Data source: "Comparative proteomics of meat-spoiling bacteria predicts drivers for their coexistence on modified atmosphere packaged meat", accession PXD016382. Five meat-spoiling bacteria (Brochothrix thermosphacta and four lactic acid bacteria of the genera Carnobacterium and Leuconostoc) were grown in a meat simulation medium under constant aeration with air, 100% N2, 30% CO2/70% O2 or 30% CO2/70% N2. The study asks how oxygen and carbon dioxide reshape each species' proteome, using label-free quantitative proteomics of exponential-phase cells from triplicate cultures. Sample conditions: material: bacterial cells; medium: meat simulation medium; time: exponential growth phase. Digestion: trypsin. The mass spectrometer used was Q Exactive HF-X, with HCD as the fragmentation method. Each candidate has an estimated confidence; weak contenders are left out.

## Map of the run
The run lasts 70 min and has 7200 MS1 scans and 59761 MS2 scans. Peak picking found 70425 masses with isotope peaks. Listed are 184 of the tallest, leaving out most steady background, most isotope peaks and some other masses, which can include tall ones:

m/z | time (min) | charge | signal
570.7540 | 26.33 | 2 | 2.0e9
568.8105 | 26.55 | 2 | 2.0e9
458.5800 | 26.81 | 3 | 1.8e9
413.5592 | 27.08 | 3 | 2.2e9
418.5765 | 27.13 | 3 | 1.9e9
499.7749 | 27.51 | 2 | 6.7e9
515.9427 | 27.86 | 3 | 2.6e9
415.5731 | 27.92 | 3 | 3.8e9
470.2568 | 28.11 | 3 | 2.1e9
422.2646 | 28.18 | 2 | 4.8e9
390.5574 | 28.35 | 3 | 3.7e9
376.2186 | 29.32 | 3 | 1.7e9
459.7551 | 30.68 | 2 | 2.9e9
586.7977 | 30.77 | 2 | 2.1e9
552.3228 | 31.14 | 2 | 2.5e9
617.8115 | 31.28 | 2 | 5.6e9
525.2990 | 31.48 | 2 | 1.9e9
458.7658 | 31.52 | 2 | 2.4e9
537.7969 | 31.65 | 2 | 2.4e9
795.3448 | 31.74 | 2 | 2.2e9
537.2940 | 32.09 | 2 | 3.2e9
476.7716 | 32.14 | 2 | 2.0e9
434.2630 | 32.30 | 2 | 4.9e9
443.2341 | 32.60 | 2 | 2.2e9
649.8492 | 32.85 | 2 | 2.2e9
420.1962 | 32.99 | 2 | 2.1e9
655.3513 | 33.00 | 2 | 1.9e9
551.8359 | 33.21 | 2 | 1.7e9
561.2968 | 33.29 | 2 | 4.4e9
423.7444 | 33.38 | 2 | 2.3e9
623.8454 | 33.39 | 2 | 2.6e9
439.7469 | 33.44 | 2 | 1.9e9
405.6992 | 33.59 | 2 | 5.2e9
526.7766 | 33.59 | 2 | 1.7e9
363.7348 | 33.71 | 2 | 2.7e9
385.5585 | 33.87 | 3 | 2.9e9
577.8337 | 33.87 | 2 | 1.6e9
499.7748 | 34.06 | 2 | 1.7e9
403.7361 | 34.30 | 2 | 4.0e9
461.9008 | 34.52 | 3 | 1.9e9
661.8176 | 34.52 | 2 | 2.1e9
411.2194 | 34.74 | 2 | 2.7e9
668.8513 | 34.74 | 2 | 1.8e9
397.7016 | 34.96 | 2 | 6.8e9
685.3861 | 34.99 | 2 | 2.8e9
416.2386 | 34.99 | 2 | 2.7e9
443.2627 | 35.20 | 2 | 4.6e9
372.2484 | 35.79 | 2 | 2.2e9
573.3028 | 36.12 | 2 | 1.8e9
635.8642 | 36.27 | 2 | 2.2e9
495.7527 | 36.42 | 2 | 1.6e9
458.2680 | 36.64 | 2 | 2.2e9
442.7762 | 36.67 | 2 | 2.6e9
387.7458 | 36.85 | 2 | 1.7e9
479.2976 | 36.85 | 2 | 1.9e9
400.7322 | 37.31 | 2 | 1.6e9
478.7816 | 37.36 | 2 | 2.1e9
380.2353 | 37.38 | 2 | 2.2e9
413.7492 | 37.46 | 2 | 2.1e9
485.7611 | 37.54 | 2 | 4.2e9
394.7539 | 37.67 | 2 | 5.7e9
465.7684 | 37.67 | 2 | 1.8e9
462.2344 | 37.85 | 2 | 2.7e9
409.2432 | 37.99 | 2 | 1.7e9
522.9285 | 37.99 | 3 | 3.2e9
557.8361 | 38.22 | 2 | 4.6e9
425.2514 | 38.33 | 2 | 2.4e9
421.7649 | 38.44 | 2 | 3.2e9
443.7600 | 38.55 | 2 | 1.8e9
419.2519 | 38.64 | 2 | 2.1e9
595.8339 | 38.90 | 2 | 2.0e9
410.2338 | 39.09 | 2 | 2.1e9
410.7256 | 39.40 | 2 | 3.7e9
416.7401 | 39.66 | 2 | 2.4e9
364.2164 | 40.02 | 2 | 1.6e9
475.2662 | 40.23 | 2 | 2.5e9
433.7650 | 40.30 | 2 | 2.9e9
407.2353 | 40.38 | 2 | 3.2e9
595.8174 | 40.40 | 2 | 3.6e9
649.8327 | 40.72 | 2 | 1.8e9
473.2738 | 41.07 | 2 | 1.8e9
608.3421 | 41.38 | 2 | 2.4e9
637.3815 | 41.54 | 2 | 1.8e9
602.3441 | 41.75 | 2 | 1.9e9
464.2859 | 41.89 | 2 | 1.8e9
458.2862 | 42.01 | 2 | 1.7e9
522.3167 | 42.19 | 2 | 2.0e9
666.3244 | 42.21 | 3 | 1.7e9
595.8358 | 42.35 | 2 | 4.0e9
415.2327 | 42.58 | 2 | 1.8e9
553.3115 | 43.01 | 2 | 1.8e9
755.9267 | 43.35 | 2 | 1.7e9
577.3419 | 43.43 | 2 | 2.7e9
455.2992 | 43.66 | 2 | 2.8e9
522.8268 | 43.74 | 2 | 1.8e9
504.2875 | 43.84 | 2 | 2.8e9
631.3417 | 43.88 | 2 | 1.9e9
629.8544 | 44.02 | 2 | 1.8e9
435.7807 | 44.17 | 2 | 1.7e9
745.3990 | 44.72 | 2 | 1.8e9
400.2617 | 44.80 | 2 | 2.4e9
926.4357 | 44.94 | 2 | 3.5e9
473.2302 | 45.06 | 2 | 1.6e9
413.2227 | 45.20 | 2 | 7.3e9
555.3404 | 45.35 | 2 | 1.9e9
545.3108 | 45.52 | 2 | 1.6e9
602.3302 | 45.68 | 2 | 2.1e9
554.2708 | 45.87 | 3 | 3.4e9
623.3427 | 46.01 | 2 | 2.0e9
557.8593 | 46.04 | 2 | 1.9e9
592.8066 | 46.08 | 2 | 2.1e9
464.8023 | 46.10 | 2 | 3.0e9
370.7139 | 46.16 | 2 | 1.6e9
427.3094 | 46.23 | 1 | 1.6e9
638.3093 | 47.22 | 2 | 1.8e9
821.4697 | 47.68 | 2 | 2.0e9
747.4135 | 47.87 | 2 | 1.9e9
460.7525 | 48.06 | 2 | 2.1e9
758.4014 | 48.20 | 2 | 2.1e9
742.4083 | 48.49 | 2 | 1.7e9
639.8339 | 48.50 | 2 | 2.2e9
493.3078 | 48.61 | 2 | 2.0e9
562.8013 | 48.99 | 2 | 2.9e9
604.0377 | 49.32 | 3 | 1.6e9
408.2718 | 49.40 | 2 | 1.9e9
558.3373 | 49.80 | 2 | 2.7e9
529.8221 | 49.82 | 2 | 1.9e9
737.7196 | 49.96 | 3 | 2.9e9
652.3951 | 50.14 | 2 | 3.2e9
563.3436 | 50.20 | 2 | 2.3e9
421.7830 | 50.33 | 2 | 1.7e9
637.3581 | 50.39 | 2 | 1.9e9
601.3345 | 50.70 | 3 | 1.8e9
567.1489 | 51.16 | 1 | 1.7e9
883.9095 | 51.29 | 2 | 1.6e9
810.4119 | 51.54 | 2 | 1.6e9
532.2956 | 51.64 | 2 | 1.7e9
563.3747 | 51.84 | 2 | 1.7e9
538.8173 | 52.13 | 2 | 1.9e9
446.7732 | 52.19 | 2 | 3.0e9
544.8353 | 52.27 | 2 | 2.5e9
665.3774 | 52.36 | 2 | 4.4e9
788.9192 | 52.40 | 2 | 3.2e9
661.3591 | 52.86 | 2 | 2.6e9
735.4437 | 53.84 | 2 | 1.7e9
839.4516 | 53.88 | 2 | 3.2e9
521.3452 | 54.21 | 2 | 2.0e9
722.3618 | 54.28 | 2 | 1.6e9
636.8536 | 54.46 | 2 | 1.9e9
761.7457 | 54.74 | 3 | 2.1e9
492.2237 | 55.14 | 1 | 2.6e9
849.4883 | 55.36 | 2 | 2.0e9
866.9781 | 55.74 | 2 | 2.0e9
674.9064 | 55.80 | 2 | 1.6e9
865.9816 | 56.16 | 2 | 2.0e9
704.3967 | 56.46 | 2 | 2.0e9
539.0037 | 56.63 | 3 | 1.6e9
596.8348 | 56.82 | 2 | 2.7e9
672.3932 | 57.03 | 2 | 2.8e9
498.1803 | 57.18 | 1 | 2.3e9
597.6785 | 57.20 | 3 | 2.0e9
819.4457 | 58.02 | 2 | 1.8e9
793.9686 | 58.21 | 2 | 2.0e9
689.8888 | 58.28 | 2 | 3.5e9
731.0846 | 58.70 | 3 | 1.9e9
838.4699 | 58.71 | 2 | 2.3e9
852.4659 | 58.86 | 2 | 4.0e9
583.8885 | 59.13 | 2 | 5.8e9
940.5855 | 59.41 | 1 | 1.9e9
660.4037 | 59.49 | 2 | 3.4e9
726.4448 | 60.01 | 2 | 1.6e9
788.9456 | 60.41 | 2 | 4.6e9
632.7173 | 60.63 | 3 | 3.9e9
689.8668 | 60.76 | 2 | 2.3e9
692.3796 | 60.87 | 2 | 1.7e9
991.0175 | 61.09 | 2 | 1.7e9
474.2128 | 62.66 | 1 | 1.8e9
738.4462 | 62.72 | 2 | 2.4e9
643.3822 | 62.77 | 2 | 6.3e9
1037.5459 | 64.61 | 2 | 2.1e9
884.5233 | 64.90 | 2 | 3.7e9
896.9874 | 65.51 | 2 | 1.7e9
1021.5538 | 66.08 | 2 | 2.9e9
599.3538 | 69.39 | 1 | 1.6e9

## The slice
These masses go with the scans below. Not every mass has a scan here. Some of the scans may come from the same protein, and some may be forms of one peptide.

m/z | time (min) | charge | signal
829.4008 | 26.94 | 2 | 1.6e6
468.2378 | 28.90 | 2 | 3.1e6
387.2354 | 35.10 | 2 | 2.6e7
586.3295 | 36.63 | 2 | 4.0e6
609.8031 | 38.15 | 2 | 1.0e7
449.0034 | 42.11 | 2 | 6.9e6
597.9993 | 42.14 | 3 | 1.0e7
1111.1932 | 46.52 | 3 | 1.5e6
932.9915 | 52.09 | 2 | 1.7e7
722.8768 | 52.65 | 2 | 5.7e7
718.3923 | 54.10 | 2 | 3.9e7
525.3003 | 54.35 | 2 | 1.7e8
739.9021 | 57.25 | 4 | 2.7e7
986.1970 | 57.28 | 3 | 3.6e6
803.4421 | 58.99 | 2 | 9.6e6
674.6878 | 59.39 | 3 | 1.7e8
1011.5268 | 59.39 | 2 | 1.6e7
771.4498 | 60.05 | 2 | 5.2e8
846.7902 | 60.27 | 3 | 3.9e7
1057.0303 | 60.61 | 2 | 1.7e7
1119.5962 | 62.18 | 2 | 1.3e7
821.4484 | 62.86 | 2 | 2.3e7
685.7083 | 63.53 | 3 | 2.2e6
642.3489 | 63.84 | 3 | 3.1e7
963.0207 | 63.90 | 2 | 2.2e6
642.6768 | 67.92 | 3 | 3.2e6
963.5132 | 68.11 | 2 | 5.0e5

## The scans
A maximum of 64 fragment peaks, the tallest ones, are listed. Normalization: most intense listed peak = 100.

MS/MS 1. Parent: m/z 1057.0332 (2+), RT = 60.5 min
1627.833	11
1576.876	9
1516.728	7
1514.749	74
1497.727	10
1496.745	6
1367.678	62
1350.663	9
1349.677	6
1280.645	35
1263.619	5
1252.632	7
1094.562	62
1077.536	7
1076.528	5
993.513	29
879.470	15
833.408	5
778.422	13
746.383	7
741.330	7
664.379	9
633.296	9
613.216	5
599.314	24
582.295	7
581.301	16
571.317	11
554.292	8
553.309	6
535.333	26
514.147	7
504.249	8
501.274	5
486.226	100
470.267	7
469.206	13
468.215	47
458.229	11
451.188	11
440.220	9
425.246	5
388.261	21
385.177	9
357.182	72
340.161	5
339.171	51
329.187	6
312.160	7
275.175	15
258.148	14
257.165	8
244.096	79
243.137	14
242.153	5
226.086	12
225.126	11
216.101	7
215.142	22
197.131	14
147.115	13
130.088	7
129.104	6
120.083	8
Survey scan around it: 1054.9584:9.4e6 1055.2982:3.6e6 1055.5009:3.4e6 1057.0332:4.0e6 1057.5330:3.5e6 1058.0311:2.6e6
Rank 1: EINEIFSWTNTNEFLQK (confidence 0.99)
Peak labels:
| m/z | ion |
|---|---|
| 147.115 | y1+ |
| 275.175 | y2+ |
| 388.261 | y3+ |
| 535.333 | y4+ |
| 664.379 | y5+ |
| 778.422 | y6+ |
| 879.470 | y7+ |
| 993.513 | y8+ |
| 1094.562 | y9+ |
| 1280.645 | y10+ |
| 1367.678 | y11+ |
| 1514.749 | y12+ |
| 1627.833 | y13+ |
| 243.137 | b2+ |
| 357.182 | b3+ |
| 486.226 | b4+ |
| 599.314 | b5+ |
| 746.383 | b6+ |
| 833.408 | b7+ |
| 129.104 | y1-H2O+ |
| 130.088 | y1-NH3+ |
| 257.165 | y2-H2O+ |
| 258.148 | y2-NH3+ |
| 1077.536 | y9-NH3+ |
| 1263.619 | y10-NH3+ |
| 1349.677 | y11-H2O+ |
| 1350.663 | y11-NH3+ |
| 1496.745 | y12-H2O+ |
| 1497.727 | y12-NH3+ |
| 225.126 | b2-H2O+ |
| 339.171 | b3-H2O+ |
| 468.215 | b4-H2O+ |
| 581.301 | b5-H2O+ |
| 215.142 | a2+ |
| 329.187 | a3+ |
| 458.229 | a4+ |
| 571.317 | a5+ |
| 216.101 | TN internal |
| 226.086 | NE-H2O internal |
| 242.153 | LQ internal |
| 244.096 | NE internal |
| 470.267 | INEI internal |
| 504.249 | NEIF internal |
| 120.083 | immonium F |

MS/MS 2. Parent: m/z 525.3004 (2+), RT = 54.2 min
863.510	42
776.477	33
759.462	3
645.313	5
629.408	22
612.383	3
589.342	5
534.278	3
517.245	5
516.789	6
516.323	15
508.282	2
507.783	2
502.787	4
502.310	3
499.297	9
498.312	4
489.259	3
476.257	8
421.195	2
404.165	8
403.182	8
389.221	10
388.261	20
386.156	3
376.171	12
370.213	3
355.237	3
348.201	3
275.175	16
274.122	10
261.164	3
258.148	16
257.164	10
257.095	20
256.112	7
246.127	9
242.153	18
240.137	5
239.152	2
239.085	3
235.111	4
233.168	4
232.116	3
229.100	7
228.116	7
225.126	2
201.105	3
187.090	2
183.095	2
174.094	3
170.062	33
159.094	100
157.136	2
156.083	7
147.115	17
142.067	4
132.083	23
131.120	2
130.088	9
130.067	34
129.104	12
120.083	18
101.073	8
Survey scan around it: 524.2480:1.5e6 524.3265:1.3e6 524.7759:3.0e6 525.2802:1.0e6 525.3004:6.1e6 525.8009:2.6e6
Rank 1: WSFLQIQK (confidence 0.99)
Peak labels:
| m/z | ion |
|---|---|
| 147.115 | y1+ |
| 275.175 | y2+ |
| 388.261 | y3+ |
| 516.323 | y4+ |
| 629.408 | y5+ |
| 776.477 | y6+ |
| 863.510 | y7+ |
| 274.122 | b2+ |
| 421.195 | b3+ |
| 534.278 | b4+ |
| 129.104 | y1-H2O+ |
| 130.088 | y1-NH3+ |
| 257.164 | y2-H2O+ |
| 258.148 | y2-NH3+ |
| 498.312 | y4-H2O+ |
| 499.297 | y4-NH3+ |
| 612.383 | y5-NH3+ |
| 256.112 | b2-H2O+ |
| 403.182 | b3-H2O+ |
| 645.313 | b5-NH3+ |
| 246.127 | a2+ |
| 516.789 | p-NH3++ |
| 233.168 | FL-CO internal |
| 235.111 | SF internal |
| 242.153 | LQ internal |
| 261.164 | FL internal |
| 355.237 | LQI internal |
| 370.213 | QIQ internal |
| 389.221 | FLQ internal |
| 476.257 | SFLQ internal |
| 502.310 | FLQI internal |
| 101.073 | immonium Q |
| 120.083 | immonium F |
| 159.094 | immonium W |

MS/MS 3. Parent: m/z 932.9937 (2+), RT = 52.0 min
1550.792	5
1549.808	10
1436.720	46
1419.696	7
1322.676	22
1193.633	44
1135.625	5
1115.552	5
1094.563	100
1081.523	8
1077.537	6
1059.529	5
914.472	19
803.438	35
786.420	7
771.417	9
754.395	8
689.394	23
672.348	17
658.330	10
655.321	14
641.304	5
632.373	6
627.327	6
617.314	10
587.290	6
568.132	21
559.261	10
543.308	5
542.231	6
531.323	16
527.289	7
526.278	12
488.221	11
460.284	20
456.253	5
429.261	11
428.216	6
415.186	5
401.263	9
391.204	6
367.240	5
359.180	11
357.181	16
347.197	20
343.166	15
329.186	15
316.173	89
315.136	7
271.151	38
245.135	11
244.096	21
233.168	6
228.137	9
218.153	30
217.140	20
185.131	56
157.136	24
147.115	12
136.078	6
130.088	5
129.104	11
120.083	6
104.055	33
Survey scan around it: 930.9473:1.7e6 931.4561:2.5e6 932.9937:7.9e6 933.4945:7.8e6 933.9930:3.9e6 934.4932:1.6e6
Rank 1: ALMINEVYQNGTALEAK (confidence 0.99)
Peak labels:
| m/z | ion |
|---|---|
| 147.115 | y1+ |
| 218.153 | y2+ |
| 347.197 | y3+ |
| 460.284 | y4+ |
| 531.323 | y5+ |
| 632.373 | y6+ |
| 689.394 | y7+ |
| 803.438 | y8+ |
| 1094.563 | y10+ |
| 1193.633 | y11+ |
| 1322.676 | y12+ |
| 1436.720 | y13+ |
| 1549.808 | y14+ |
| 185.131 | b2+ |
| 316.173 | b3+ |
| 429.261 | b4+ |
| 543.308 | b5+ |
| 672.348 | b6+ |
| 771.417 | b7+ |
| 129.104 | y1-H2O+ |
| 130.088 | y1-NH3+ |
| 329.186 | y3-H2O+ |
| 914.472 | y9-NH3+ |
| 1077.537 | y10-NH3+ |
| 1419.696 | y13-NH3+ |
| 526.278 | b5-NH3+ |
| 655.321 | b6-NH3+ |
| 754.395 | b7-NH3+ |
| 157.136 | a2+ |
| 401.263 | a4+ |
| 217.140 | LM-CO internal |
| 228.137 | IN internal |
| 244.096 | NE internal |
| 245.135 | LM internal |
| 343.166 | NEV internal |
| 357.181 | INE internal |
| 359.180 | MIN internal |
| 391.204 | VYQ internal |
| 456.253 | INEV internal |
| 488.221 | MINE internal |
| 104.055 | immonium M |
| 136.078 | immonium Y |

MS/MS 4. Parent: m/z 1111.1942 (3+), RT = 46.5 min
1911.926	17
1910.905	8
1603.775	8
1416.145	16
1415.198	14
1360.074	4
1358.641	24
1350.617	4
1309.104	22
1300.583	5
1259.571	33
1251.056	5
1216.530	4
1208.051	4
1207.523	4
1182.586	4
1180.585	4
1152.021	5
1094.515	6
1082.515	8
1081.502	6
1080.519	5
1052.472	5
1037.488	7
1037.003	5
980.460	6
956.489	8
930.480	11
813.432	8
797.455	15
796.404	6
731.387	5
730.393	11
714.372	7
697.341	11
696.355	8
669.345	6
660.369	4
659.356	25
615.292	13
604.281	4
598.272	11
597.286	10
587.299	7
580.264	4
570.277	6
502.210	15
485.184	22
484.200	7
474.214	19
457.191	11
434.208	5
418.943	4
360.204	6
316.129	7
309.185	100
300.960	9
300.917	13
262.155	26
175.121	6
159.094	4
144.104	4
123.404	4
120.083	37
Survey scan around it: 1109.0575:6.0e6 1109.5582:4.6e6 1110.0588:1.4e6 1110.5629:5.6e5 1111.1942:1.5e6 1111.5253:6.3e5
Rank 1: SGNGWIVVSQDDLNAQEQQSEDAEAPKGDSR isolated at M+1 (confidence 0.90)
Peak labels:
| m/z | ion |
|---|---|
| 175.121 | y1+ |
| 262.155 | y2+ |
| 434.208 | y4+ |
| 659.356 | y6+ |
| 730.393 | y7+ |
| 930.480 | y9+ |
| 980.460 | y18++ |
| 1037.003 | y19++ |
| 1094.515 | y20++ |
| 1152.021 | y21++ |
| 1259.571 | y23++ |
| 1309.104 | y24++ |
| 1358.641 | y25++ |
| 1415.198 | y26++ |
| 316.129 | b4+ |
| 502.210 | b5+ |
| 615.292 | b6+ |
| 714.372 | b7+ |
| 813.432 | b8+ |
| 1207.523 | y22-NH3++ |
| 1251.056 | y23-NH3++ |
| 1300.583 | y24-NH3++ |
| 484.200 | b5-H2O+ |
| 485.184 | b5-NH3+ |
| 597.286 | b6-H2O+ |
| 598.272 | b6-NH3+ |
| 696.355 | b7-H2O+ |
| 697.341 | b7-NH3+ |
| 796.404 | b8-NH3+ |
| 474.214 | a5+ |
| 587.299 | a6+ |
| 159.094 | immonium W |

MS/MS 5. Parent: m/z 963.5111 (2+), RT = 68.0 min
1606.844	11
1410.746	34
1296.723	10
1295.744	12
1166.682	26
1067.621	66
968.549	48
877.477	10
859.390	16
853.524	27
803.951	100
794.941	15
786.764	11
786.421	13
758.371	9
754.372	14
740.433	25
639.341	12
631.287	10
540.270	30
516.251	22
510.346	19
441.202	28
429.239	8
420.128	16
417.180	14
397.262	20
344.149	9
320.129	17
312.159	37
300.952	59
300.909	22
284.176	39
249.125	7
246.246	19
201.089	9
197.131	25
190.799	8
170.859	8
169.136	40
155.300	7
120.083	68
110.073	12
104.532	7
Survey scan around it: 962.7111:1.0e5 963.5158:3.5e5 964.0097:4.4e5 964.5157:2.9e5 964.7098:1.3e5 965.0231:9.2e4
Rank 1: N[+0.9840]GFPVDEVVDLTEILHK (confidence 0.98)
Peak labels:
| m/z | ion |
|---|---|
| 284.176 | y2+ |
| 397.262 | y3+ |
| 510.346 | y4+ |
| 740.433 | y6+ |
| 853.524 | y7+ |
| 968.549 | y8+ |
| 1067.621 | y9+ |
| 1166.682 | y10+ |
| 1295.744 | y11+ |
| 1410.746 | y12+ |
| 1606.844 | y14+ |
| 803.951 | y14++ |
| 877.477 | y15++ |
| 320.129 | b3+ |
| 417.180 | b4+ |
| 516.251 | b5+ |
| 631.287 | b6+ |
| 859.390 | b8+ |
| 794.941 | y14-H2O++ |
| 169.136 | PV-CO internal |
| 197.131 | PV internal |
| 312.159 | PVD internal |
| 344.149 | VDE internal |
| 429.239 | VDLT internal |
| 441.202 | PVDE internal |
| 540.270 | PVDEV internal |
| 639.341 | PVDEVV internal |
| 110.073 | immonium H |
| 120.083 | immonium F |

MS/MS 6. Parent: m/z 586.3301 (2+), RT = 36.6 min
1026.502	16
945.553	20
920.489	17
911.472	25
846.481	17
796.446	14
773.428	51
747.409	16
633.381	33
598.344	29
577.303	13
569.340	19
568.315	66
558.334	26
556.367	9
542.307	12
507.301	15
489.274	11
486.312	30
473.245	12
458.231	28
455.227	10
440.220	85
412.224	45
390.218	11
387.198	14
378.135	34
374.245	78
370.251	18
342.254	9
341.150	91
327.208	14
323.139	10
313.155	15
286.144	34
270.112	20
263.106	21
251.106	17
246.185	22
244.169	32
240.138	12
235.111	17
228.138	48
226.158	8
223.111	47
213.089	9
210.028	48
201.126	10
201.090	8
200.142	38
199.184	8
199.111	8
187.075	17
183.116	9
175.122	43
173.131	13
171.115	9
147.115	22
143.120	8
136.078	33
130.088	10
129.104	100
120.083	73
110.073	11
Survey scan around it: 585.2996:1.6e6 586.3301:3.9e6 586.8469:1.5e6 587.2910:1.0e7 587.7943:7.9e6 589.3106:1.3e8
Rank 1: EGVIPVTTNNK (confidence 0.90)
Peak labels:
| m/z | ion |
|---|---|
| 147.115 | y1+ |
| 577.303 | y5+ |
| 773.428 | y7+ |
| 187.075 | b2+ |
| 286.144 | b3+ |
| 129.104 | y1-H2O+ |
| 130.088 | y1-NH3+ |
Apparently also in the isolation window: FDDYFGGKPK [z=2] - y2+ 244.169, b2+ 263.106, b3+ 378.135, y5+ 486.312, y6+ 633.381, y7+ 796.446, y8+ 911.472, y9+ 1026.502

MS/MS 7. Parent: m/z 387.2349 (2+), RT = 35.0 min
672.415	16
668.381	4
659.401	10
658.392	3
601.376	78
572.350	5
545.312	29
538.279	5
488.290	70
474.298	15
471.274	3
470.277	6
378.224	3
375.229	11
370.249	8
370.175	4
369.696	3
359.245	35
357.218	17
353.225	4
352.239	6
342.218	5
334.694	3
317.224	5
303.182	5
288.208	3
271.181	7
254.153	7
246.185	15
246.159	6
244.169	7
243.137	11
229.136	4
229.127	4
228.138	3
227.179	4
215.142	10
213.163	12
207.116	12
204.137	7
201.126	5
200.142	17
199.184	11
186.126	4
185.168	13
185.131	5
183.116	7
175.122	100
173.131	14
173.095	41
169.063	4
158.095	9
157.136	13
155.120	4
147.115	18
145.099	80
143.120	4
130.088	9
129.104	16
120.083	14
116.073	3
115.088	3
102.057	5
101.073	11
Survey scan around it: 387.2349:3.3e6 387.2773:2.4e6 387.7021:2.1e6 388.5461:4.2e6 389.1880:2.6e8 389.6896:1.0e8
Rank 1: TAIELAR (confidence 0.99)
Peak labels:
| m/z | ion |
|---|---|
| 175.122 | y1+ |
| 246.159 | y2+ |
| 359.245 | y3+ |
| 488.290 | y4+ |
| 601.376 | y5+ |
| 672.415 | y6+ |
| 173.095 | b2+ |
| 158.095 | y1-NH3+ |
| 342.218 | y3-NH3+ |
| 470.277 | y4-H2O+ |
| 145.099 | a2+ |
| 157.136 | AI-CO internal |
| 185.131 | AI internal |
| 215.142 | IE-CO internal |
| 243.137 | IE internal |
| 102.057 | immonium E |

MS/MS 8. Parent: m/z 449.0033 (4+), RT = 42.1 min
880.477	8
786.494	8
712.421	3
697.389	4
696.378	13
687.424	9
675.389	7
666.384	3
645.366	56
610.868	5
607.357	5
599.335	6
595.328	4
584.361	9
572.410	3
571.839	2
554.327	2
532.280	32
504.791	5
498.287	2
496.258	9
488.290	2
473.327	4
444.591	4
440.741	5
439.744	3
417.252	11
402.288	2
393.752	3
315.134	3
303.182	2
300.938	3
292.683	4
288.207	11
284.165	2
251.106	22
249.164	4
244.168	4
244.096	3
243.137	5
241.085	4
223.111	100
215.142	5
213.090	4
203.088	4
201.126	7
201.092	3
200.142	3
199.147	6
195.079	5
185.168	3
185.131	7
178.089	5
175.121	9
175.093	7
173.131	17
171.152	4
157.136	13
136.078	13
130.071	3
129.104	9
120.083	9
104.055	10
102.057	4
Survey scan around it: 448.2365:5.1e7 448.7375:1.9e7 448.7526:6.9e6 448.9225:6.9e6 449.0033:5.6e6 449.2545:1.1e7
Rank 1: EEALELVKPHLTEQR isolated at M+1 (confidence 0.90)
Peak labels:
| m/z | ion |
|---|---|
| 175.121 | y1+ |
| 303.182 | y2+ |
| 880.477 | y7+ |
| 440.741 | y7++ |
| 504.791 | y8++ |
| 554.327 | y9++ |
| 610.868 | y10++ |
| 675.389 | y11++ |
| 488.290 | y12+++ |
| 666.384 | y11-H2O++ |
| 241.085 | b2-H2O+ |
| 102.057 | a1+ |

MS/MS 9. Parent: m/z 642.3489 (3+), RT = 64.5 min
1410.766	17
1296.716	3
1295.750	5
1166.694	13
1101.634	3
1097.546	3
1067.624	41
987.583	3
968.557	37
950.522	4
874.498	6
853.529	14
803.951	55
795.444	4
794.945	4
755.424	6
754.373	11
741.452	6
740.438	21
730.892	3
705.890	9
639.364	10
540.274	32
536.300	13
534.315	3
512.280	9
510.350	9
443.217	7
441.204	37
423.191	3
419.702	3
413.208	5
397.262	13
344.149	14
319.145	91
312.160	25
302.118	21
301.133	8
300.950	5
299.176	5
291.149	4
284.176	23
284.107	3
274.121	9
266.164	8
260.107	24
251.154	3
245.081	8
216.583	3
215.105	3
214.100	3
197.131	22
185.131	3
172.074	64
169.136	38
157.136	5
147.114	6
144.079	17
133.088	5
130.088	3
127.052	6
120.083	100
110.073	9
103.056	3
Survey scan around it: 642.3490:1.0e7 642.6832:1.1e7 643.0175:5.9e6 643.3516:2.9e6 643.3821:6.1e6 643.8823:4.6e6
Compared with scan 5, this peptide measures about 0.98 Da lighter. The peaks in common include that scan's y6+, y7+, y8+, y9+, y10+, y11+, y12+ and y14++. Moved by the same mass: that scan's b3+ to 319.145.
Rank 1: NGFPVDEVVDLTEILHK (confidence 0.99)
Peak labels:
| m/z | ion |
|---|---|
| 147.114 | y1+ |
| 284.176 | y2+ |
| 397.262 | y3+ |
| 510.350 | y4+ |
| 740.438 | y6+ |
| 853.529 | y7+ |
| 968.557 | y8+ |
| 1067.624 | y9+ |
| 534.315 | y9++ |
| 1166.694 | y10+ |
| 1295.750 | y11+ |
| 1410.766 | y12+ |
| 705.890 | y12++ |
| 755.424 | y13++ |
| 803.951 | y14++ |
| 536.300 | y14+++ |
| 172.074 | b2+ |
| 319.145 | b3+ |
| 130.088 | y1-NH3+ |
| 266.164 | y2-H2O+ |
| 639.364 | y11-H2O++ |
| 794.945 | y14-H2O++ |
| 795.444 | y14-NH3++ |
| 301.133 | b3-H2O+ |
| 302.118 | b3-NH3+ |
| 144.079 | a2+ |
| 291.149 | a3+ |
| 169.136 | PV-CO internal |
| 197.131 | PV internal |
| 215.105 | VD internal |
| 245.081 | DE internal |
| 251.154 | LH internal |
| 312.160 | PVD internal |
| 344.149 | VDE internal |
| 441.204 | PVDE internal |
| 443.217 | VDEV internal |
| 540.274 | PVDEV internal |
| 110.073 | immonium H |
| 120.083 | immonium F |

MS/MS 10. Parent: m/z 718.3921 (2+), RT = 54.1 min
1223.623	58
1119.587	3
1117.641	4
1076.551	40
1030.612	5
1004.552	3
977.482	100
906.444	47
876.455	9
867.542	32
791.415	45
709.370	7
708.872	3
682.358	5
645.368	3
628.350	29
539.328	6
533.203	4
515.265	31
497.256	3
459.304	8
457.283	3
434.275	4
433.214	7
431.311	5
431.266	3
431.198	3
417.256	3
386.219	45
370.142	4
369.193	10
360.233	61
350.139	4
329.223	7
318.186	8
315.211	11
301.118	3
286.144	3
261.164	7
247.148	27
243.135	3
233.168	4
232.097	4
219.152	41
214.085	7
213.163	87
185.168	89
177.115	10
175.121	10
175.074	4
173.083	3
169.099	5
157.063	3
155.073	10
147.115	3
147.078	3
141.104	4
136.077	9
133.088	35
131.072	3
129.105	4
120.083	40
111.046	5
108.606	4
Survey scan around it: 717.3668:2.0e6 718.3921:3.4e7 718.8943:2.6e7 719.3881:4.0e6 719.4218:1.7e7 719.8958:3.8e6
Rank 1: VIFVADYIEPNR (confidence 0.99)
Peak labels:
| m/z | ion |
|---|---|
| 175.121 | y1+ |
| 386.219 | y3+ |
| 515.265 | y4+ |
| 628.350 | y5+ |
| 791.415 | y6+ |
| 906.444 | y7+ |
| 977.482 | y8+ |
| 1076.551 | y9+ |
| 1223.623 | y10+ |
| 213.163 | b2+ |
| 360.233 | b3+ |
| 459.304 | b4+ |
| 645.368 | b6+ |
| 369.193 | y3-NH3+ |
| 497.256 | y4-H2O+ |
| 185.168 | a2+ |
| 431.311 | a4+ |
| 219.152 | FV-CO internal |
| 233.168 | IF-CO internal |
| 247.148 | FV internal |
| 261.164 | IF internal |
| 286.144 | VAD internal |
| 318.186 | FVA internal |
| 350.139 | ADY internal |
| 433.214 | FVAD internal |
| 120.083 | immonium F |
| 136.077 | immonium Y |

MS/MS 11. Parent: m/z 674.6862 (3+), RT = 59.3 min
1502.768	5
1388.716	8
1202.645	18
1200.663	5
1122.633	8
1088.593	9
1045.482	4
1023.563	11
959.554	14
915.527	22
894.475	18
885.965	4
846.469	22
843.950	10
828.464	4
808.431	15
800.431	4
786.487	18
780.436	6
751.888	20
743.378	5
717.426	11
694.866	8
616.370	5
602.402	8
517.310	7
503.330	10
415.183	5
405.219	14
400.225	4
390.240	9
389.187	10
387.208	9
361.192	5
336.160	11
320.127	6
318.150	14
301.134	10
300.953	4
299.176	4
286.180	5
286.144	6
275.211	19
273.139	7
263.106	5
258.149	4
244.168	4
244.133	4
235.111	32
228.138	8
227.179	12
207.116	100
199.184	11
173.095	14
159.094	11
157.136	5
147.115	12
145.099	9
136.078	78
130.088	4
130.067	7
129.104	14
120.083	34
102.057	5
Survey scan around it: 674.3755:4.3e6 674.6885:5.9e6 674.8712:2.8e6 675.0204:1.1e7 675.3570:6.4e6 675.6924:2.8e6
Rank 1: AYTAINWNEIEDVLDKK (confidence 0.99)
Peak labels:
| m/z | ion |
|---|---|
| 147.115 | y1+ |
| 275.211 | y2+ |
| 390.240 | y3+ |
| 503.330 | y4+ |
| 717.426 | y6+ |
| 846.469 | y7+ |
| 959.554 | y8+ |
| 1088.593 | y9+ |
| 1202.645 | y10+ |
| 1388.716 | y11+ |
| 694.866 | y11++ |
| 1502.768 | y12+ |
| 751.888 | y12++ |
| 808.431 | y13++ |
| 843.950 | y14++ |
| 894.475 | y15++ |
| 235.111 | b2+ |
| 336.160 | b3+ |
| 129.104 | y1-H2O+ |
| 130.088 | y1-NH3+ |
| 828.464 | y7-H2O+ |
| 743.378 | y12-NH3++ |
| 885.965 | y15-NH3++ |
| 318.150 | b3-H2O+ |
| 389.187 | b4-H2O+ |
| 1045.482 | b9-H2O+ |
| 207.116 | a2+ |
| 145.099 | TA-CO internal |
| 173.095 | TA internal |
| 228.138 | IN internal |
| 244.133 | DK internal |
| 273.139 | NW-CO internal |
| 286.180 | TAI internal |
| 299.176 | AIN internal |
| 301.134 | NW internal |
| 400.225 | TAIN internal |
| 102.057 | immonium E |
| 136.078 | immonium Y |
| 159.094 | immonium W |

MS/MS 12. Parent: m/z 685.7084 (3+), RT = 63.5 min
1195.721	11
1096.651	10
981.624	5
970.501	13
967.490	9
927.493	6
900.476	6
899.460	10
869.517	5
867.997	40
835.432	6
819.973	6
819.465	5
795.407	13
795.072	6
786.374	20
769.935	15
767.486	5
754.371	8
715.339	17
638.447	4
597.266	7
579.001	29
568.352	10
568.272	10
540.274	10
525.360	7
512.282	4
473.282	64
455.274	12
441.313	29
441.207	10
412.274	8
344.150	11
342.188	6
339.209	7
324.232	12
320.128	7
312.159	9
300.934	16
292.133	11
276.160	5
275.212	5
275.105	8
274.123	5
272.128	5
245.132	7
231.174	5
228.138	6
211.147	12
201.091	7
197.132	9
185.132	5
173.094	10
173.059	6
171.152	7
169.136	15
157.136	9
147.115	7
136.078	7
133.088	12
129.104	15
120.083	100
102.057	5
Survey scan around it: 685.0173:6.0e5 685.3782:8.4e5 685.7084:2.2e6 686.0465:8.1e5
Rank 1: N[+0.9840]GFPVDEVVDLTEILHKK isolated at M+1 (confidence 0.90)
Peak labels:
| m/z | ion |
|---|---|
| 147.115 | y1+ |
| 275.212 | y2+ |
| 412.274 | y3+ |
| 525.360 | y4+ |
| 638.447 | y5+ |
| 767.486 | y6+ |
| 981.624 | y8+ |
| 1096.651 | y9+ |
| 1195.721 | y10+ |
| 769.935 | y13++ |
| 819.465 | y14++ |
| 867.997 | y15++ |
| 579.001 | y15+++ |
| 173.059 | b2+ |
| 320.128 | b3+ |
| 129.104 | y1-H2O+ |
| 292.133 | a3+ |
| 312.159 | PVD internal |
| 344.150 | VDE internal |
| 441.207 | PVDE internal |
| 540.274 | PVDEV internal |
| 102.057 | immonium E |
| 120.083 | immonium F |
| 819.973 | y14++ M+1 |

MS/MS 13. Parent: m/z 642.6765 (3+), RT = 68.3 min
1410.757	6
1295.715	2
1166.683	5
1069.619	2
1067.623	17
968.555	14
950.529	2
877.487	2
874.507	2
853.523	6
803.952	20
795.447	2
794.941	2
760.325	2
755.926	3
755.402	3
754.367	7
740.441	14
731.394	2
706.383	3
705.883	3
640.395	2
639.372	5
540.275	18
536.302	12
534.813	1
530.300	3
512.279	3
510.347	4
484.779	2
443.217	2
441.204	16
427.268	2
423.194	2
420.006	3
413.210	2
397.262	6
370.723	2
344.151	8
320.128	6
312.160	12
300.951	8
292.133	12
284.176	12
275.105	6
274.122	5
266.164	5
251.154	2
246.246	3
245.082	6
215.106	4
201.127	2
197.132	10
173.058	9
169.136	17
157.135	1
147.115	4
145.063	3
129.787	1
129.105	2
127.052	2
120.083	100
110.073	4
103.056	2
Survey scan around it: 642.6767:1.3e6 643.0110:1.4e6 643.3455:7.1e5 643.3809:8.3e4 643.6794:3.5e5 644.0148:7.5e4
The same neutral mass as scan 5, at another charge and at about the same time. The peaks in common include scan 5's y7+, y8+, y9+, y10+, y11+, y12+, y14++ and y15++.
Rank 1: N[+0.9840]GFPVDEVVDLTEILHK (confidence 0.98)
Peak labels:
| m/z | ion |
|---|---|
| 147.115 | y1+ |
| 284.176 | y2+ |
| 397.262 | y3+ |
| 510.347 | y4+ |
| 740.441 | y6+ |
| 370.723 | y6++ |
| 853.523 | y7+ |
| 427.268 | y7++ |
| 968.555 | y8+ |
| 484.779 | y8++ |
| 1067.623 | y9+ |
| 1166.683 | y10+ |
| 1295.715 | y11+ |
| 1410.757 | y12+ |
| 705.883 | y12++ |
| 803.952 | y14++ |
| 536.302 | y14+++ |
| 877.487 | y15++ |
| 173.058 | b2+ |
| 320.128 | b3+ |
| 760.325 | b7+ |
| 129.105 | y1-H2O+ |
| 266.164 | y2-H2O+ |
| 950.529 | y8-H2O+ |
| 639.372 | y11-H2O++ |
| 794.941 | y14-H2O++ |
| 795.447 | y14-NH3++ |
| 145.063 | a2+ |
| 292.133 | a3+ |
| 169.136 | PV-CO internal |
| 197.132 | PV internal |
| 215.106 | VD internal |
| 245.082 | DE internal |
| 251.154 | LH internal |
| 312.160 | PVD internal |
| 344.151 | VDE internal |
| 441.204 | PVDE internal |
| 443.217 | VDEV internal |
| 540.275 | PVDEV internal |
| 110.073 | immonium H |
| 120.083 | immonium F |
| 706.383 | y12++ M+1 |

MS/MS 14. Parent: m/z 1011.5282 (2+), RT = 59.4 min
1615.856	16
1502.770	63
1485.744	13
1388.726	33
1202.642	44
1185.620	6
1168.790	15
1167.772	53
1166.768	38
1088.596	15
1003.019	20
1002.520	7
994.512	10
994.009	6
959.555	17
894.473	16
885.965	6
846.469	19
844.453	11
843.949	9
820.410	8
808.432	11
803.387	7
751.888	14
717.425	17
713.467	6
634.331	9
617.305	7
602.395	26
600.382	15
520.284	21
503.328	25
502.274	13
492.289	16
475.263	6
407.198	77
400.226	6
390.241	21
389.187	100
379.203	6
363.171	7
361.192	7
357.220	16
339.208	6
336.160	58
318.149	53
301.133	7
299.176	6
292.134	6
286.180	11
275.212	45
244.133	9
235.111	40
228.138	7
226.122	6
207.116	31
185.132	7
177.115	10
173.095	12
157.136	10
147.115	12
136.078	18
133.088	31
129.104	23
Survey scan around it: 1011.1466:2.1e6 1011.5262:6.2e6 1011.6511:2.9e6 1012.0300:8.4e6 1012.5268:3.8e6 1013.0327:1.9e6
Same neutral mass as scan 11, in a different charge state and at about the same time. Shared peaks include that scan's y9+, y10+, y11+, y12+, y12++, y13++, y14++ and y15++.
Rank 1: AYTAINWNEIEDVLDKK (confidence 0.99)
Peak labels:
| m/z | ion |
|---|---|
| 147.115 | y1+ |
| 275.212 | y2+ |
| 390.241 | y3+ |
| 503.328 | y4+ |
| 602.395 | y5+ |
| 717.425 | y6+ |
| 846.469 | y7+ |
| 959.555 | y8+ |
| 1088.596 | y9+ |
| 1202.642 | y10+ |
| 1388.726 | y11+ |
| 1502.770 | y12+ |
| 751.888 | y12++ |
| 1615.856 | y13+ |
| 808.432 | y13++ |
| 843.949 | y14++ |
| 894.473 | y15++ |
| 235.111 | b2+ |
| 336.160 | b3+ |
| 407.198 | b4+ |
| 520.284 | b5+ |
| 634.331 | b6+ |
| 820.410 | b7+ |
| 129.104 | y1-H2O+ |
| 1185.620 | y10-NH3+ |
| 1485.744 | y12-NH3+ |
| 885.965 | y15-NH3++ |
| 318.149 | b3-H2O+ |
| 389.187 | b4-H2O+ |
| 502.274 | b5-H2O+ |
| 617.305 | b6-NH3+ |
| 803.387 | b7-NH3+ |
| 207.116 | a2+ |
| 379.203 | a4+ |
| 492.289 | a5+ |
| 1002.520 | p-H2O++ |
| 1003.019 | p-NH3++ |
| 157.136 | AI-CO internal |
| 173.095 | TA internal |
| 185.132 | AI internal |
| 228.138 | IN internal |
| 244.133 | DK internal |
| 286.180 | TAI internal |
| 299.176 | AIN internal |
| 301.133 | NW internal |
| 357.220 | LDK internal |
| 400.226 | TAIN internal |
| 136.078 | immonium Y |
| 844.453 | y14++ M+1 |

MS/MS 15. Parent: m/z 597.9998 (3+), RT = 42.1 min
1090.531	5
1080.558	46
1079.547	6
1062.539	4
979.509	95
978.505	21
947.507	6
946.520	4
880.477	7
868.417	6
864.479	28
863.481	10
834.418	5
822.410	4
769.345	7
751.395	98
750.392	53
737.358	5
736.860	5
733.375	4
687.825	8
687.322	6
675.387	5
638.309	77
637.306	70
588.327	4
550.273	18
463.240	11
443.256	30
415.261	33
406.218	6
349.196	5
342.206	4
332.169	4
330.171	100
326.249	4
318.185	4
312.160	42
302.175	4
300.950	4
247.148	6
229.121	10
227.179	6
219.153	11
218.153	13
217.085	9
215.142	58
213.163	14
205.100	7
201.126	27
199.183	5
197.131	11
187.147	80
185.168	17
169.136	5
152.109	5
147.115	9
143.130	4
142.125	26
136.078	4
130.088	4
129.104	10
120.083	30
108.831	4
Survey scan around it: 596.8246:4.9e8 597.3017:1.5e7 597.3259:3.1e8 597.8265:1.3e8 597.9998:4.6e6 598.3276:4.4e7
Rank 1: EEALELVKPHLTEQR (confidence 0.60)
Peak labels:
| m/z | ion |
|---|---|
| 880.477 | y7+ |
| 675.387 | y11++ |

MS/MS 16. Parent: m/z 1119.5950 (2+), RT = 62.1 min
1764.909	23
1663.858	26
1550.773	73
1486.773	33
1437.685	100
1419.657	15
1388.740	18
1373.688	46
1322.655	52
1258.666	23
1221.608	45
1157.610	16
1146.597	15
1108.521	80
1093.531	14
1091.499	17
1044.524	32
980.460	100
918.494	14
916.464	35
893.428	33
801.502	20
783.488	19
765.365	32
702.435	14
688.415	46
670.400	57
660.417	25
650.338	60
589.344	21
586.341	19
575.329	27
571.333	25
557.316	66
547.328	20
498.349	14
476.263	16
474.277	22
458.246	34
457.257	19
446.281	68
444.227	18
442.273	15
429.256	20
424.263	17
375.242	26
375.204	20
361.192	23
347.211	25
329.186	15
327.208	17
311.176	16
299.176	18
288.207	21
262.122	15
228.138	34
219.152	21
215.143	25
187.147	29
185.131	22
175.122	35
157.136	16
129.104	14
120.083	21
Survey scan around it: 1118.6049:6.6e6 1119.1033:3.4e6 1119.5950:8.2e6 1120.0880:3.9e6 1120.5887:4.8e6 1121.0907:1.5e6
Rank 1: VFGGLTLLDTLQSQDGM[+15.9949]ASLR (confidence 0.99)
Peak labels:
| m/z | ion |
|---|---|
| 175.122 | y1+ |
| 288.207 | y2+ |
| 375.242 | y3+ |
| 446.281 | y4+ |
| 650.338 | y6+ |
| 765.365 | y7+ |
| 893.428 | y8+ |
| 980.460 | y9+ |
| 1108.521 | y10+ |
| 1221.608 | y11+ |
| 1322.655 | y12+ |
| 1437.685 | y13+ |
| 1550.773 | y14+ |
| 1663.858 | y15+ |
| 1764.909 | y16+ |
| 361.192 | b4+ |
| 474.277 | b5+ |
| 575.329 | b6+ |
| 688.415 | b7+ |
| 801.502 | b8+ |
| 429.256 | y4-NH3+ |
| 586.341 | y6-CH4SO+ |
| 916.464 | y9-CH4SO+ |
| 1044.524 | y10-CH4SO+ |
| 1091.499 | y10-NH3+ |
| 1157.610 | y11-CH4SO+ |
| 1258.666 | y12-CH4SO+ |
| 1373.688 | y13-CH4SO+ |
| 1486.773 | y14-CH4SO+ |
| 557.316 | b6-H2O+ |
| 670.400 | b7-H2O+ |
| 783.488 | b8-H2O+ |
| 219.152 | a2+ |
| 660.417 | a7+ |
| 187.147 | LT-CO internal |
| 215.143 | LT internal |
| 228.138 | GGL internal |
| 262.122 | FGG internal |
| 311.176 | LQS-H2O internal |
| 329.186 | LQS internal |
| 120.083 | immonium F |

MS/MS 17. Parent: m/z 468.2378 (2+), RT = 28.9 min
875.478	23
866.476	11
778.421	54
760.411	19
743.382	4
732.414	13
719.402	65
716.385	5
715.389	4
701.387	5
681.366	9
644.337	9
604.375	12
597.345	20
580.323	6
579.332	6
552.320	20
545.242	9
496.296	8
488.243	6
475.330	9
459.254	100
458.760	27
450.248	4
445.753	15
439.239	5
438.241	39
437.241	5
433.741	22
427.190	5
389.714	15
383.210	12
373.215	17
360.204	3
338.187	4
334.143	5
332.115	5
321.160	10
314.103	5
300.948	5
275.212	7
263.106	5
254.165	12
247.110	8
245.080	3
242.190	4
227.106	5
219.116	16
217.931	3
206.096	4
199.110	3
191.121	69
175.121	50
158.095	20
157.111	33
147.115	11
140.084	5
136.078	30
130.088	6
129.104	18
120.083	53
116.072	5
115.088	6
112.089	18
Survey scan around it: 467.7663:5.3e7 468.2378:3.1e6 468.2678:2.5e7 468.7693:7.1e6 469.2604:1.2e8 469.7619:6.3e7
Rank 1: QYGVDPEK (confidence 0.85)
Peak labels:
| m/z | ion |
|---|---|
| 147.115 | y1+ |
| 373.215 | y3+ |
| 488.243 | y4+ |
| 644.337 | y6+ |
| 130.088 | y1-NH3+ |
| 545.242 | b5-H2O+ |
| 321.160 | a3+ |
| 136.078 | immonium Y |

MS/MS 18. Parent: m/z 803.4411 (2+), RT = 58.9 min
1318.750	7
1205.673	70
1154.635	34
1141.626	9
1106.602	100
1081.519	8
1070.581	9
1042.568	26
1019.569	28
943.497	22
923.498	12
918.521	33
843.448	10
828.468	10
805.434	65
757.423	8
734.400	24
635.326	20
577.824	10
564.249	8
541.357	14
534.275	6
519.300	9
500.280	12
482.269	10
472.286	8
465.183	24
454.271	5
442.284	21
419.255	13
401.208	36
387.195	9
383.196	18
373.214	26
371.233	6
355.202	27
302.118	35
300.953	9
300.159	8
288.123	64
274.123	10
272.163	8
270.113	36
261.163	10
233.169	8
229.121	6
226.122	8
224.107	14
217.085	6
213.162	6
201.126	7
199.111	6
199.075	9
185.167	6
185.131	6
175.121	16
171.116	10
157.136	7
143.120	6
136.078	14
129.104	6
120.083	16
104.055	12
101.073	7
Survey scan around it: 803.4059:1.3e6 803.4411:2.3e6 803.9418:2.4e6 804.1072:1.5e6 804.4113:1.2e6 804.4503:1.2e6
Rank 1: ESAIVSTIAVTDLMR (confidence 0.99)
Peak labels:
| m/z | ion |
|---|---|
| 175.121 | y1+ |
| 534.275 | y4+ |
| 635.326 | y5+ |
| 734.400 | y6+ |
| 805.434 | y7+ |
| 918.521 | y8+ |
| 1019.569 | y9+ |
| 1106.602 | y10+ |
| 1205.673 | y11+ |
| 1318.750 | y12+ |
| 217.085 | b2+ |
| 288.123 | b3+ |
| 401.208 | b4+ |
| 500.280 | b5+ |
| 199.075 | b2-H2O+ |
| 270.113 | b3-H2O+ |
| 383.196 | b4-H2O+ |
| 482.269 | b5-H2O+ |
| 373.214 | a4+ |
| 472.286 | a5+ |
| 143.120 | AV-CO internal |
| 157.136 | AI-CO internal |
| 171.116 | AV internal |
| 185.131 | AI internal |
| 185.167 | IV-CO internal |
| 201.126 | VT internal |
| 213.162 | IV internal |
| 229.121 | DL internal |
| 272.163 | SAI internal |
| 371.233 | SAIV internal |
| 387.195 | AVTD internal |
| 104.055 | immonium M |

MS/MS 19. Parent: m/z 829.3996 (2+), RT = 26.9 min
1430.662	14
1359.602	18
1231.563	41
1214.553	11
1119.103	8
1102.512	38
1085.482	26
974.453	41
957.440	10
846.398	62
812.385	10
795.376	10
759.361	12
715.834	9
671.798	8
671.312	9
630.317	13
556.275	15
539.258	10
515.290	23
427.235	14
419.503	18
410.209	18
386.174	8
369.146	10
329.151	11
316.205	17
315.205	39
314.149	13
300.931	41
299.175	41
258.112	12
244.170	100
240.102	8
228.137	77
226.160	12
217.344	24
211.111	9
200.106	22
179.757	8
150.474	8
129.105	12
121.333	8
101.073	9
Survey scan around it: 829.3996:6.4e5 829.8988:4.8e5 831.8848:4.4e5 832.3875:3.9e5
Rank 1: LNAQEQQSEDAEAPK (confidence 0.99)
Peak labels:
| m/z | ion |
|---|---|
| 244.170 | y2+ |
| 315.205 | y3+ |
| 515.290 | y5+ |
| 630.317 | y6+ |
| 759.361 | y7+ |
| 846.398 | y8+ |
| 974.453 | y9+ |
| 1102.512 | y10+ |
| 1231.563 | y11+ |
| 1359.602 | y12+ |
| 1430.662 | y13+ |
| 715.834 | y13++ |
| 228.137 | b2+ |
| 299.175 | b3+ |
| 427.235 | b4+ |
| 556.275 | b5+ |
| 812.385 | b7+ |
| 1214.553 | b11+ |
| 129.105 | y1-H2O+ |
| 226.160 | y2-H2O+ |
| 957.440 | y9-NH3+ |
| 1085.482 | y10-NH3+ |
| 671.312 | y12-H2O++ |
| 671.798 | y12-NH3++ |
| 211.111 | b2-NH3+ |
| 410.209 | b4-NH3+ |
| 539.258 | b5-NH3+ |
| 795.376 | b7-NH3+ |
| 200.106 | AQ internal |
| 240.102 | QE-H2O internal |
| 258.112 | QE internal |
| 314.149 | NAQ internal |
| 329.151 | AQE internal |
| 386.174 | QEQ internal |
| 101.073 | immonium Q |

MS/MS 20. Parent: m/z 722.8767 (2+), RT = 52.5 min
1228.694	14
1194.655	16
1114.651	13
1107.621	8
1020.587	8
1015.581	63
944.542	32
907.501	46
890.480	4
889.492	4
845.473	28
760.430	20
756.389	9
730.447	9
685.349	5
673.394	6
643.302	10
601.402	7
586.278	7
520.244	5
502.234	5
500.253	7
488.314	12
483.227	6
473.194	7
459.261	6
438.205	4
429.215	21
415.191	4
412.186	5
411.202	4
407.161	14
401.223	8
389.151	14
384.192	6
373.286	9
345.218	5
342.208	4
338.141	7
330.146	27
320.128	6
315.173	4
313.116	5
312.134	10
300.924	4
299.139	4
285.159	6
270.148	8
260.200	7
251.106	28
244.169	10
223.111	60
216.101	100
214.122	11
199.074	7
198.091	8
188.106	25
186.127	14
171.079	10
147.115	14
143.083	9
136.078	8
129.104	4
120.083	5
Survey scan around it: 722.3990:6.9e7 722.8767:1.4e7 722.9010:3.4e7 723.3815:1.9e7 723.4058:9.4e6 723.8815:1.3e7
Rank 1: SYSSIFSTLNTPK (confidence 0.90)
Peak labels:
| m/z | ion |
|---|---|
| 147.115 | y1+ |
| 244.169 | y2+ |
| 345.218 | y3+ |
| 459.261 | y4+ |
| 673.394 | y6+ |
| 760.430 | y7+ |
| 907.501 | y8+ |
| 1020.587 | y9+ |
| 1107.621 | y10+ |
| 1194.655 | y11+ |
| 251.106 | b2+ |
| 338.141 | b3+ |
| 129.104 | y1-H2O+ |
| 889.492 | y8-H2O+ |
| 890.480 | y8-NH3+ |
| 320.128 | b3-H2O+ |
| 407.161 | b4-H2O+ |
| 520.244 | b5-H2O+ |
| 223.111 | a2+ |
| 120.083 | immonium F |
| 136.078 | immonium Y |
Apparently also in the isolation window: NTNVAVDEIDLIK [z=2] - b2+ 216.101, y2+ 260.200, b3+ 330.146, y3+ 373.286, b4+ 429.215, y4+ 488.314, b5+ 500.253, y5+ 601.402, y6+ 730.447, y7+ 845.473, y8+ 944.542, y9+ 1015.581, y10+ 1114.651, y11+ 1228.694

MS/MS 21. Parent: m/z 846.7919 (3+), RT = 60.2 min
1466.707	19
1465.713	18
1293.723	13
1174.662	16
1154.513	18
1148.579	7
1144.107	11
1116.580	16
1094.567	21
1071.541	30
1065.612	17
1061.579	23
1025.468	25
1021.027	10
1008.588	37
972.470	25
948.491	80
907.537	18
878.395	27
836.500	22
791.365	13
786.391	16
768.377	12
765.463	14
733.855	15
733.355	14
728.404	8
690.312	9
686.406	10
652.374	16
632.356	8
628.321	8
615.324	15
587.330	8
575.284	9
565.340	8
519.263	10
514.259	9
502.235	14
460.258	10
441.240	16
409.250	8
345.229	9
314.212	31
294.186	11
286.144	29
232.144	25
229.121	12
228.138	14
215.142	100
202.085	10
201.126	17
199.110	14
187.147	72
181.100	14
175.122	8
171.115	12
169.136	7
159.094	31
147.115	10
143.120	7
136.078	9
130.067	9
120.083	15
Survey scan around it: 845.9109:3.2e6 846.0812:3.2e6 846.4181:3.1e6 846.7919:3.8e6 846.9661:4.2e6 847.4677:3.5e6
Rank 1: unknown

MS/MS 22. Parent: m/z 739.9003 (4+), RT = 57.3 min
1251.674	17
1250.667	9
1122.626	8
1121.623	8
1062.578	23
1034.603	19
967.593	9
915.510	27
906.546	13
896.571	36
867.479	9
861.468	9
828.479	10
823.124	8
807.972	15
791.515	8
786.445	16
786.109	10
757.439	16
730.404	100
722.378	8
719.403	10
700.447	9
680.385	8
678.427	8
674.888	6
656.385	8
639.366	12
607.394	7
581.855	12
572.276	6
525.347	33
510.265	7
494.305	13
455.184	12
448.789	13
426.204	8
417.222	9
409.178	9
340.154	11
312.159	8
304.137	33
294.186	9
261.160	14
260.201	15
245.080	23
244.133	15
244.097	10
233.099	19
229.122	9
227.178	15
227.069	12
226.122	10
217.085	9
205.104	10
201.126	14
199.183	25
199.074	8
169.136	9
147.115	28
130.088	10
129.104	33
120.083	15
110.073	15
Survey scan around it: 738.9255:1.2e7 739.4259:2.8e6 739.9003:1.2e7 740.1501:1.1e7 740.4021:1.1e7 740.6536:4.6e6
Rank 1: EDLDQSLLQYHPNLWHAPVGAVLVNK (confidence 0.90)
Peak labels:
| m/z | ion |
|---|---|
| 147.115 | y1+ |
| 261.160 | y2+ |
| 700.447 | y7+ |
| 896.571 | y9+ |
| 448.789 | y9++ |
| 807.972 | y15++ |
| 719.403 | y19+++ |
| 786.109 | y21+++ |
| 245.080 | b2+ |
| 129.104 | y1-H2O+ |
| 130.088 | y1-NH3+ |
| 244.133 | y2-NH3+ |
| 227.069 | b2-H2O+ |
| 340.154 | b3-H2O+ |
| 455.184 | b4-H2O+ |
| 217.085 | a2+ |
| 110.073 | immonium H |
| 786.445 | y21+++ M+1 |
Apparently also in the isolation window: TMALFSATMPPAIK [z=2] - b2+ 233.099, y2+ 260.201, b3+ 304.137, b4+ 417.222, y5+ 525.347, y7+ 757.439, y8+ 828.479, y9+ 915.510, y10+ 1062.578

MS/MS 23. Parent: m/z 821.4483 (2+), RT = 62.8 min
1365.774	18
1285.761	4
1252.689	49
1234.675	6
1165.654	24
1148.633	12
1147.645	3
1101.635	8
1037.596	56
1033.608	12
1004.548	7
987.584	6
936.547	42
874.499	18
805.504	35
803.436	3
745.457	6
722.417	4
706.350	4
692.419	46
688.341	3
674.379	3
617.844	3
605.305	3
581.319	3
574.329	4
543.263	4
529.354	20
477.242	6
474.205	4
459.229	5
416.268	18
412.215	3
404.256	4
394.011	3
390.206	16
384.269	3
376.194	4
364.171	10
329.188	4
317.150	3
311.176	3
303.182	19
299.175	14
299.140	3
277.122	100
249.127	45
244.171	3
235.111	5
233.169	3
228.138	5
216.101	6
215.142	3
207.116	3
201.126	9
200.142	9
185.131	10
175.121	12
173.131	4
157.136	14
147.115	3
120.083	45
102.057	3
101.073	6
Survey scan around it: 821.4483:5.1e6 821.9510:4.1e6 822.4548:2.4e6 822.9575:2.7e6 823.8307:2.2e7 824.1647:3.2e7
Rank 1: FELSQTMIYLIQR (confidence 0.99)
Peak labels:
| m/z | ion |
|---|---|
| 175.121 | y1+ |
| 303.182 | y2+ |
| 416.268 | y3+ |
| 529.354 | y4+ |
| 692.419 | y5+ |
| 805.504 | y6+ |
| 936.547 | y7+ |
| 1037.596 | y8+ |
| 1165.654 | y9+ |
| 1252.689 | y10+ |
| 1365.774 | y11+ |
| 277.122 | b2+ |
| 390.206 | b3+ |
| 477.242 | b4+ |
| 605.305 | b5+ |
| 706.350 | b6+ |
| 1147.645 | y9-H2O+ |
| 1148.633 | y9-NH3+ |
| 574.329 | y9-H2O++ |
| 1234.675 | y10-H2O+ |
| 617.844 | y10-H2O++ |
| 674.379 | y11-H2O++ |
| 459.229 | b4-H2O+ |
| 688.341 | b6-H2O+ |
| 249.127 | a2+ |
| 173.131 | LS-CO internal |
| 201.126 | LS internal |
| 216.101 | SQ internal |
| 299.140 | SQT-H2O internal |
| 311.176 | LSQ-H2O internal |
| 317.150 | SQT internal |
| 329.188 | LSQ internal |
| 101.073 | immonium Q |
| 102.057 | immonium E |
| 120.083 | immonium F |

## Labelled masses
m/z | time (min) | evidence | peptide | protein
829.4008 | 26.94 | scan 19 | LNAQEQQSEDAEAPK | DNA-binding protein (A0A291KE66)
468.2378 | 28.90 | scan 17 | QYGVDPEK | yqeK
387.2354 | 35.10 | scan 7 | TAIELAR | yqeK
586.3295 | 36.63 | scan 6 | EGVIPVTTNNK | Ribonucleoside-diphosphate reductase subunit beta (A0A291KHW6)
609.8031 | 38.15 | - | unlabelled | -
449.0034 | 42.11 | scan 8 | EEALELVKPHLTEQR isolated at M+1 | yqeK
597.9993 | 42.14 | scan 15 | EEALELVKPHLTEQR (uncertain) | yqeK, if the peptide is right
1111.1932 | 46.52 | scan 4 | SGNGWIVVSQDDLNAQEQQSEDAEAPKGDSR isolated at M+1 | DNA-binding protein (A0A291KE66)
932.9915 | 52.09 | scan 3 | ALMINEVYQNGTALEAK | Ribonucleoside-diphosphate reductase subunit beta (A0A291KHW6)
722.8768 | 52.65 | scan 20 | SYSSIFSTLNTPK | Ribonucleoside-diphosphate reductase subunit beta (A0A291KHW6)
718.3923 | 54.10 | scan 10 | VIFVADYIEPNR | yqeK
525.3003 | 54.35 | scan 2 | WSFLQIQK | DNA-binding protein (A0A291KE66)
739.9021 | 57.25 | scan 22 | EDLDQSLLQYHPNLWHAPVGAVLVNK | yqeK
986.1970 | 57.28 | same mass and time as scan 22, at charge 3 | EDLDQSLLQYHPNLWHAPVGAVLVNK | yqeK
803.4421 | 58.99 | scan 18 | ESAIVSTIAVTDLMR | artQ
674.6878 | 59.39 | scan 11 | AYTAINWNEIEDVLDKK | Ribonucleoside-diphosphate reductase subunit beta (A0A291KHW6)
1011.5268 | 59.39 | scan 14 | AYTAINWNEIEDVLDKK | Ribonucleoside-diphosphate reductase subunit beta (A0A291KHW6)
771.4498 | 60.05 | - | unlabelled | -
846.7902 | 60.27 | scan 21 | unlabelled | -
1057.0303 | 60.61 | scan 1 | EINEIFSWTNTNEFLQK | Ribonucleoside-diphosphate reductase subunit beta (A0A291KHW6)
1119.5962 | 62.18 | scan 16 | VFGGLTLLDTLQSQDGM[+15.9949]ASLR | Ribonucleoside-diphosphate reductase subunit beta (A0A291KHW6)
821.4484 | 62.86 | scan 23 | FELSQTMIYLIQR | yqeK
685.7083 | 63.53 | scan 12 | N[+0.9840]GFPVDEVVDLTEILHKK isolated at M+1 | DNA-binding protein (A0A291KE66)
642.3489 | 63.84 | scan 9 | NGFPVDEVVDLTEILHK | DNA-binding protein (A0A291KE66)
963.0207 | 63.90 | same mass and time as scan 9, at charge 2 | NGFPVDEVVDLTEILHK | DNA-binding protein (A0A291KE66)
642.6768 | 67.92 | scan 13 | N[+0.9840]GFPVDEVVDLTEILHK | DNA-binding protein (A0A291KE66)
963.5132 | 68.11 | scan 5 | N[+0.9840]GFPVDEVVDLTEILHK | DNA-binding protein (A0A291KE66)

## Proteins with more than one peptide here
- Scans 1, 3, 6, 11, 14, 16 and 20: 6 peptides of Ribonucleoside-diphosphate reductase subunit beta (CNY62_10780, A0A291KHW6). These scans cover residues 23-50, 88-108, 133-162 and 164-180 of its 347 residues.
- Scans 2, 4, 5, 9, 12, 13 and 19: 5 peptides of DNA-binding protein (BTBSAS_30092, A0A291KE66). These scans cover residues 4-11, 14-31 and 137-167 of its 179 residues.
- Scans 7, 8, 10, 17, 22 and 23: 6 peptides of bis(5'-nucleosyl)-tetraphosphatase (symmetrical) (yqeK, A0A1D2LGG1). These scans cover residues 4-18, 28-42, 68-93, 122-133 and 155-167 of its 196 residues. Scan 15 may belong here too.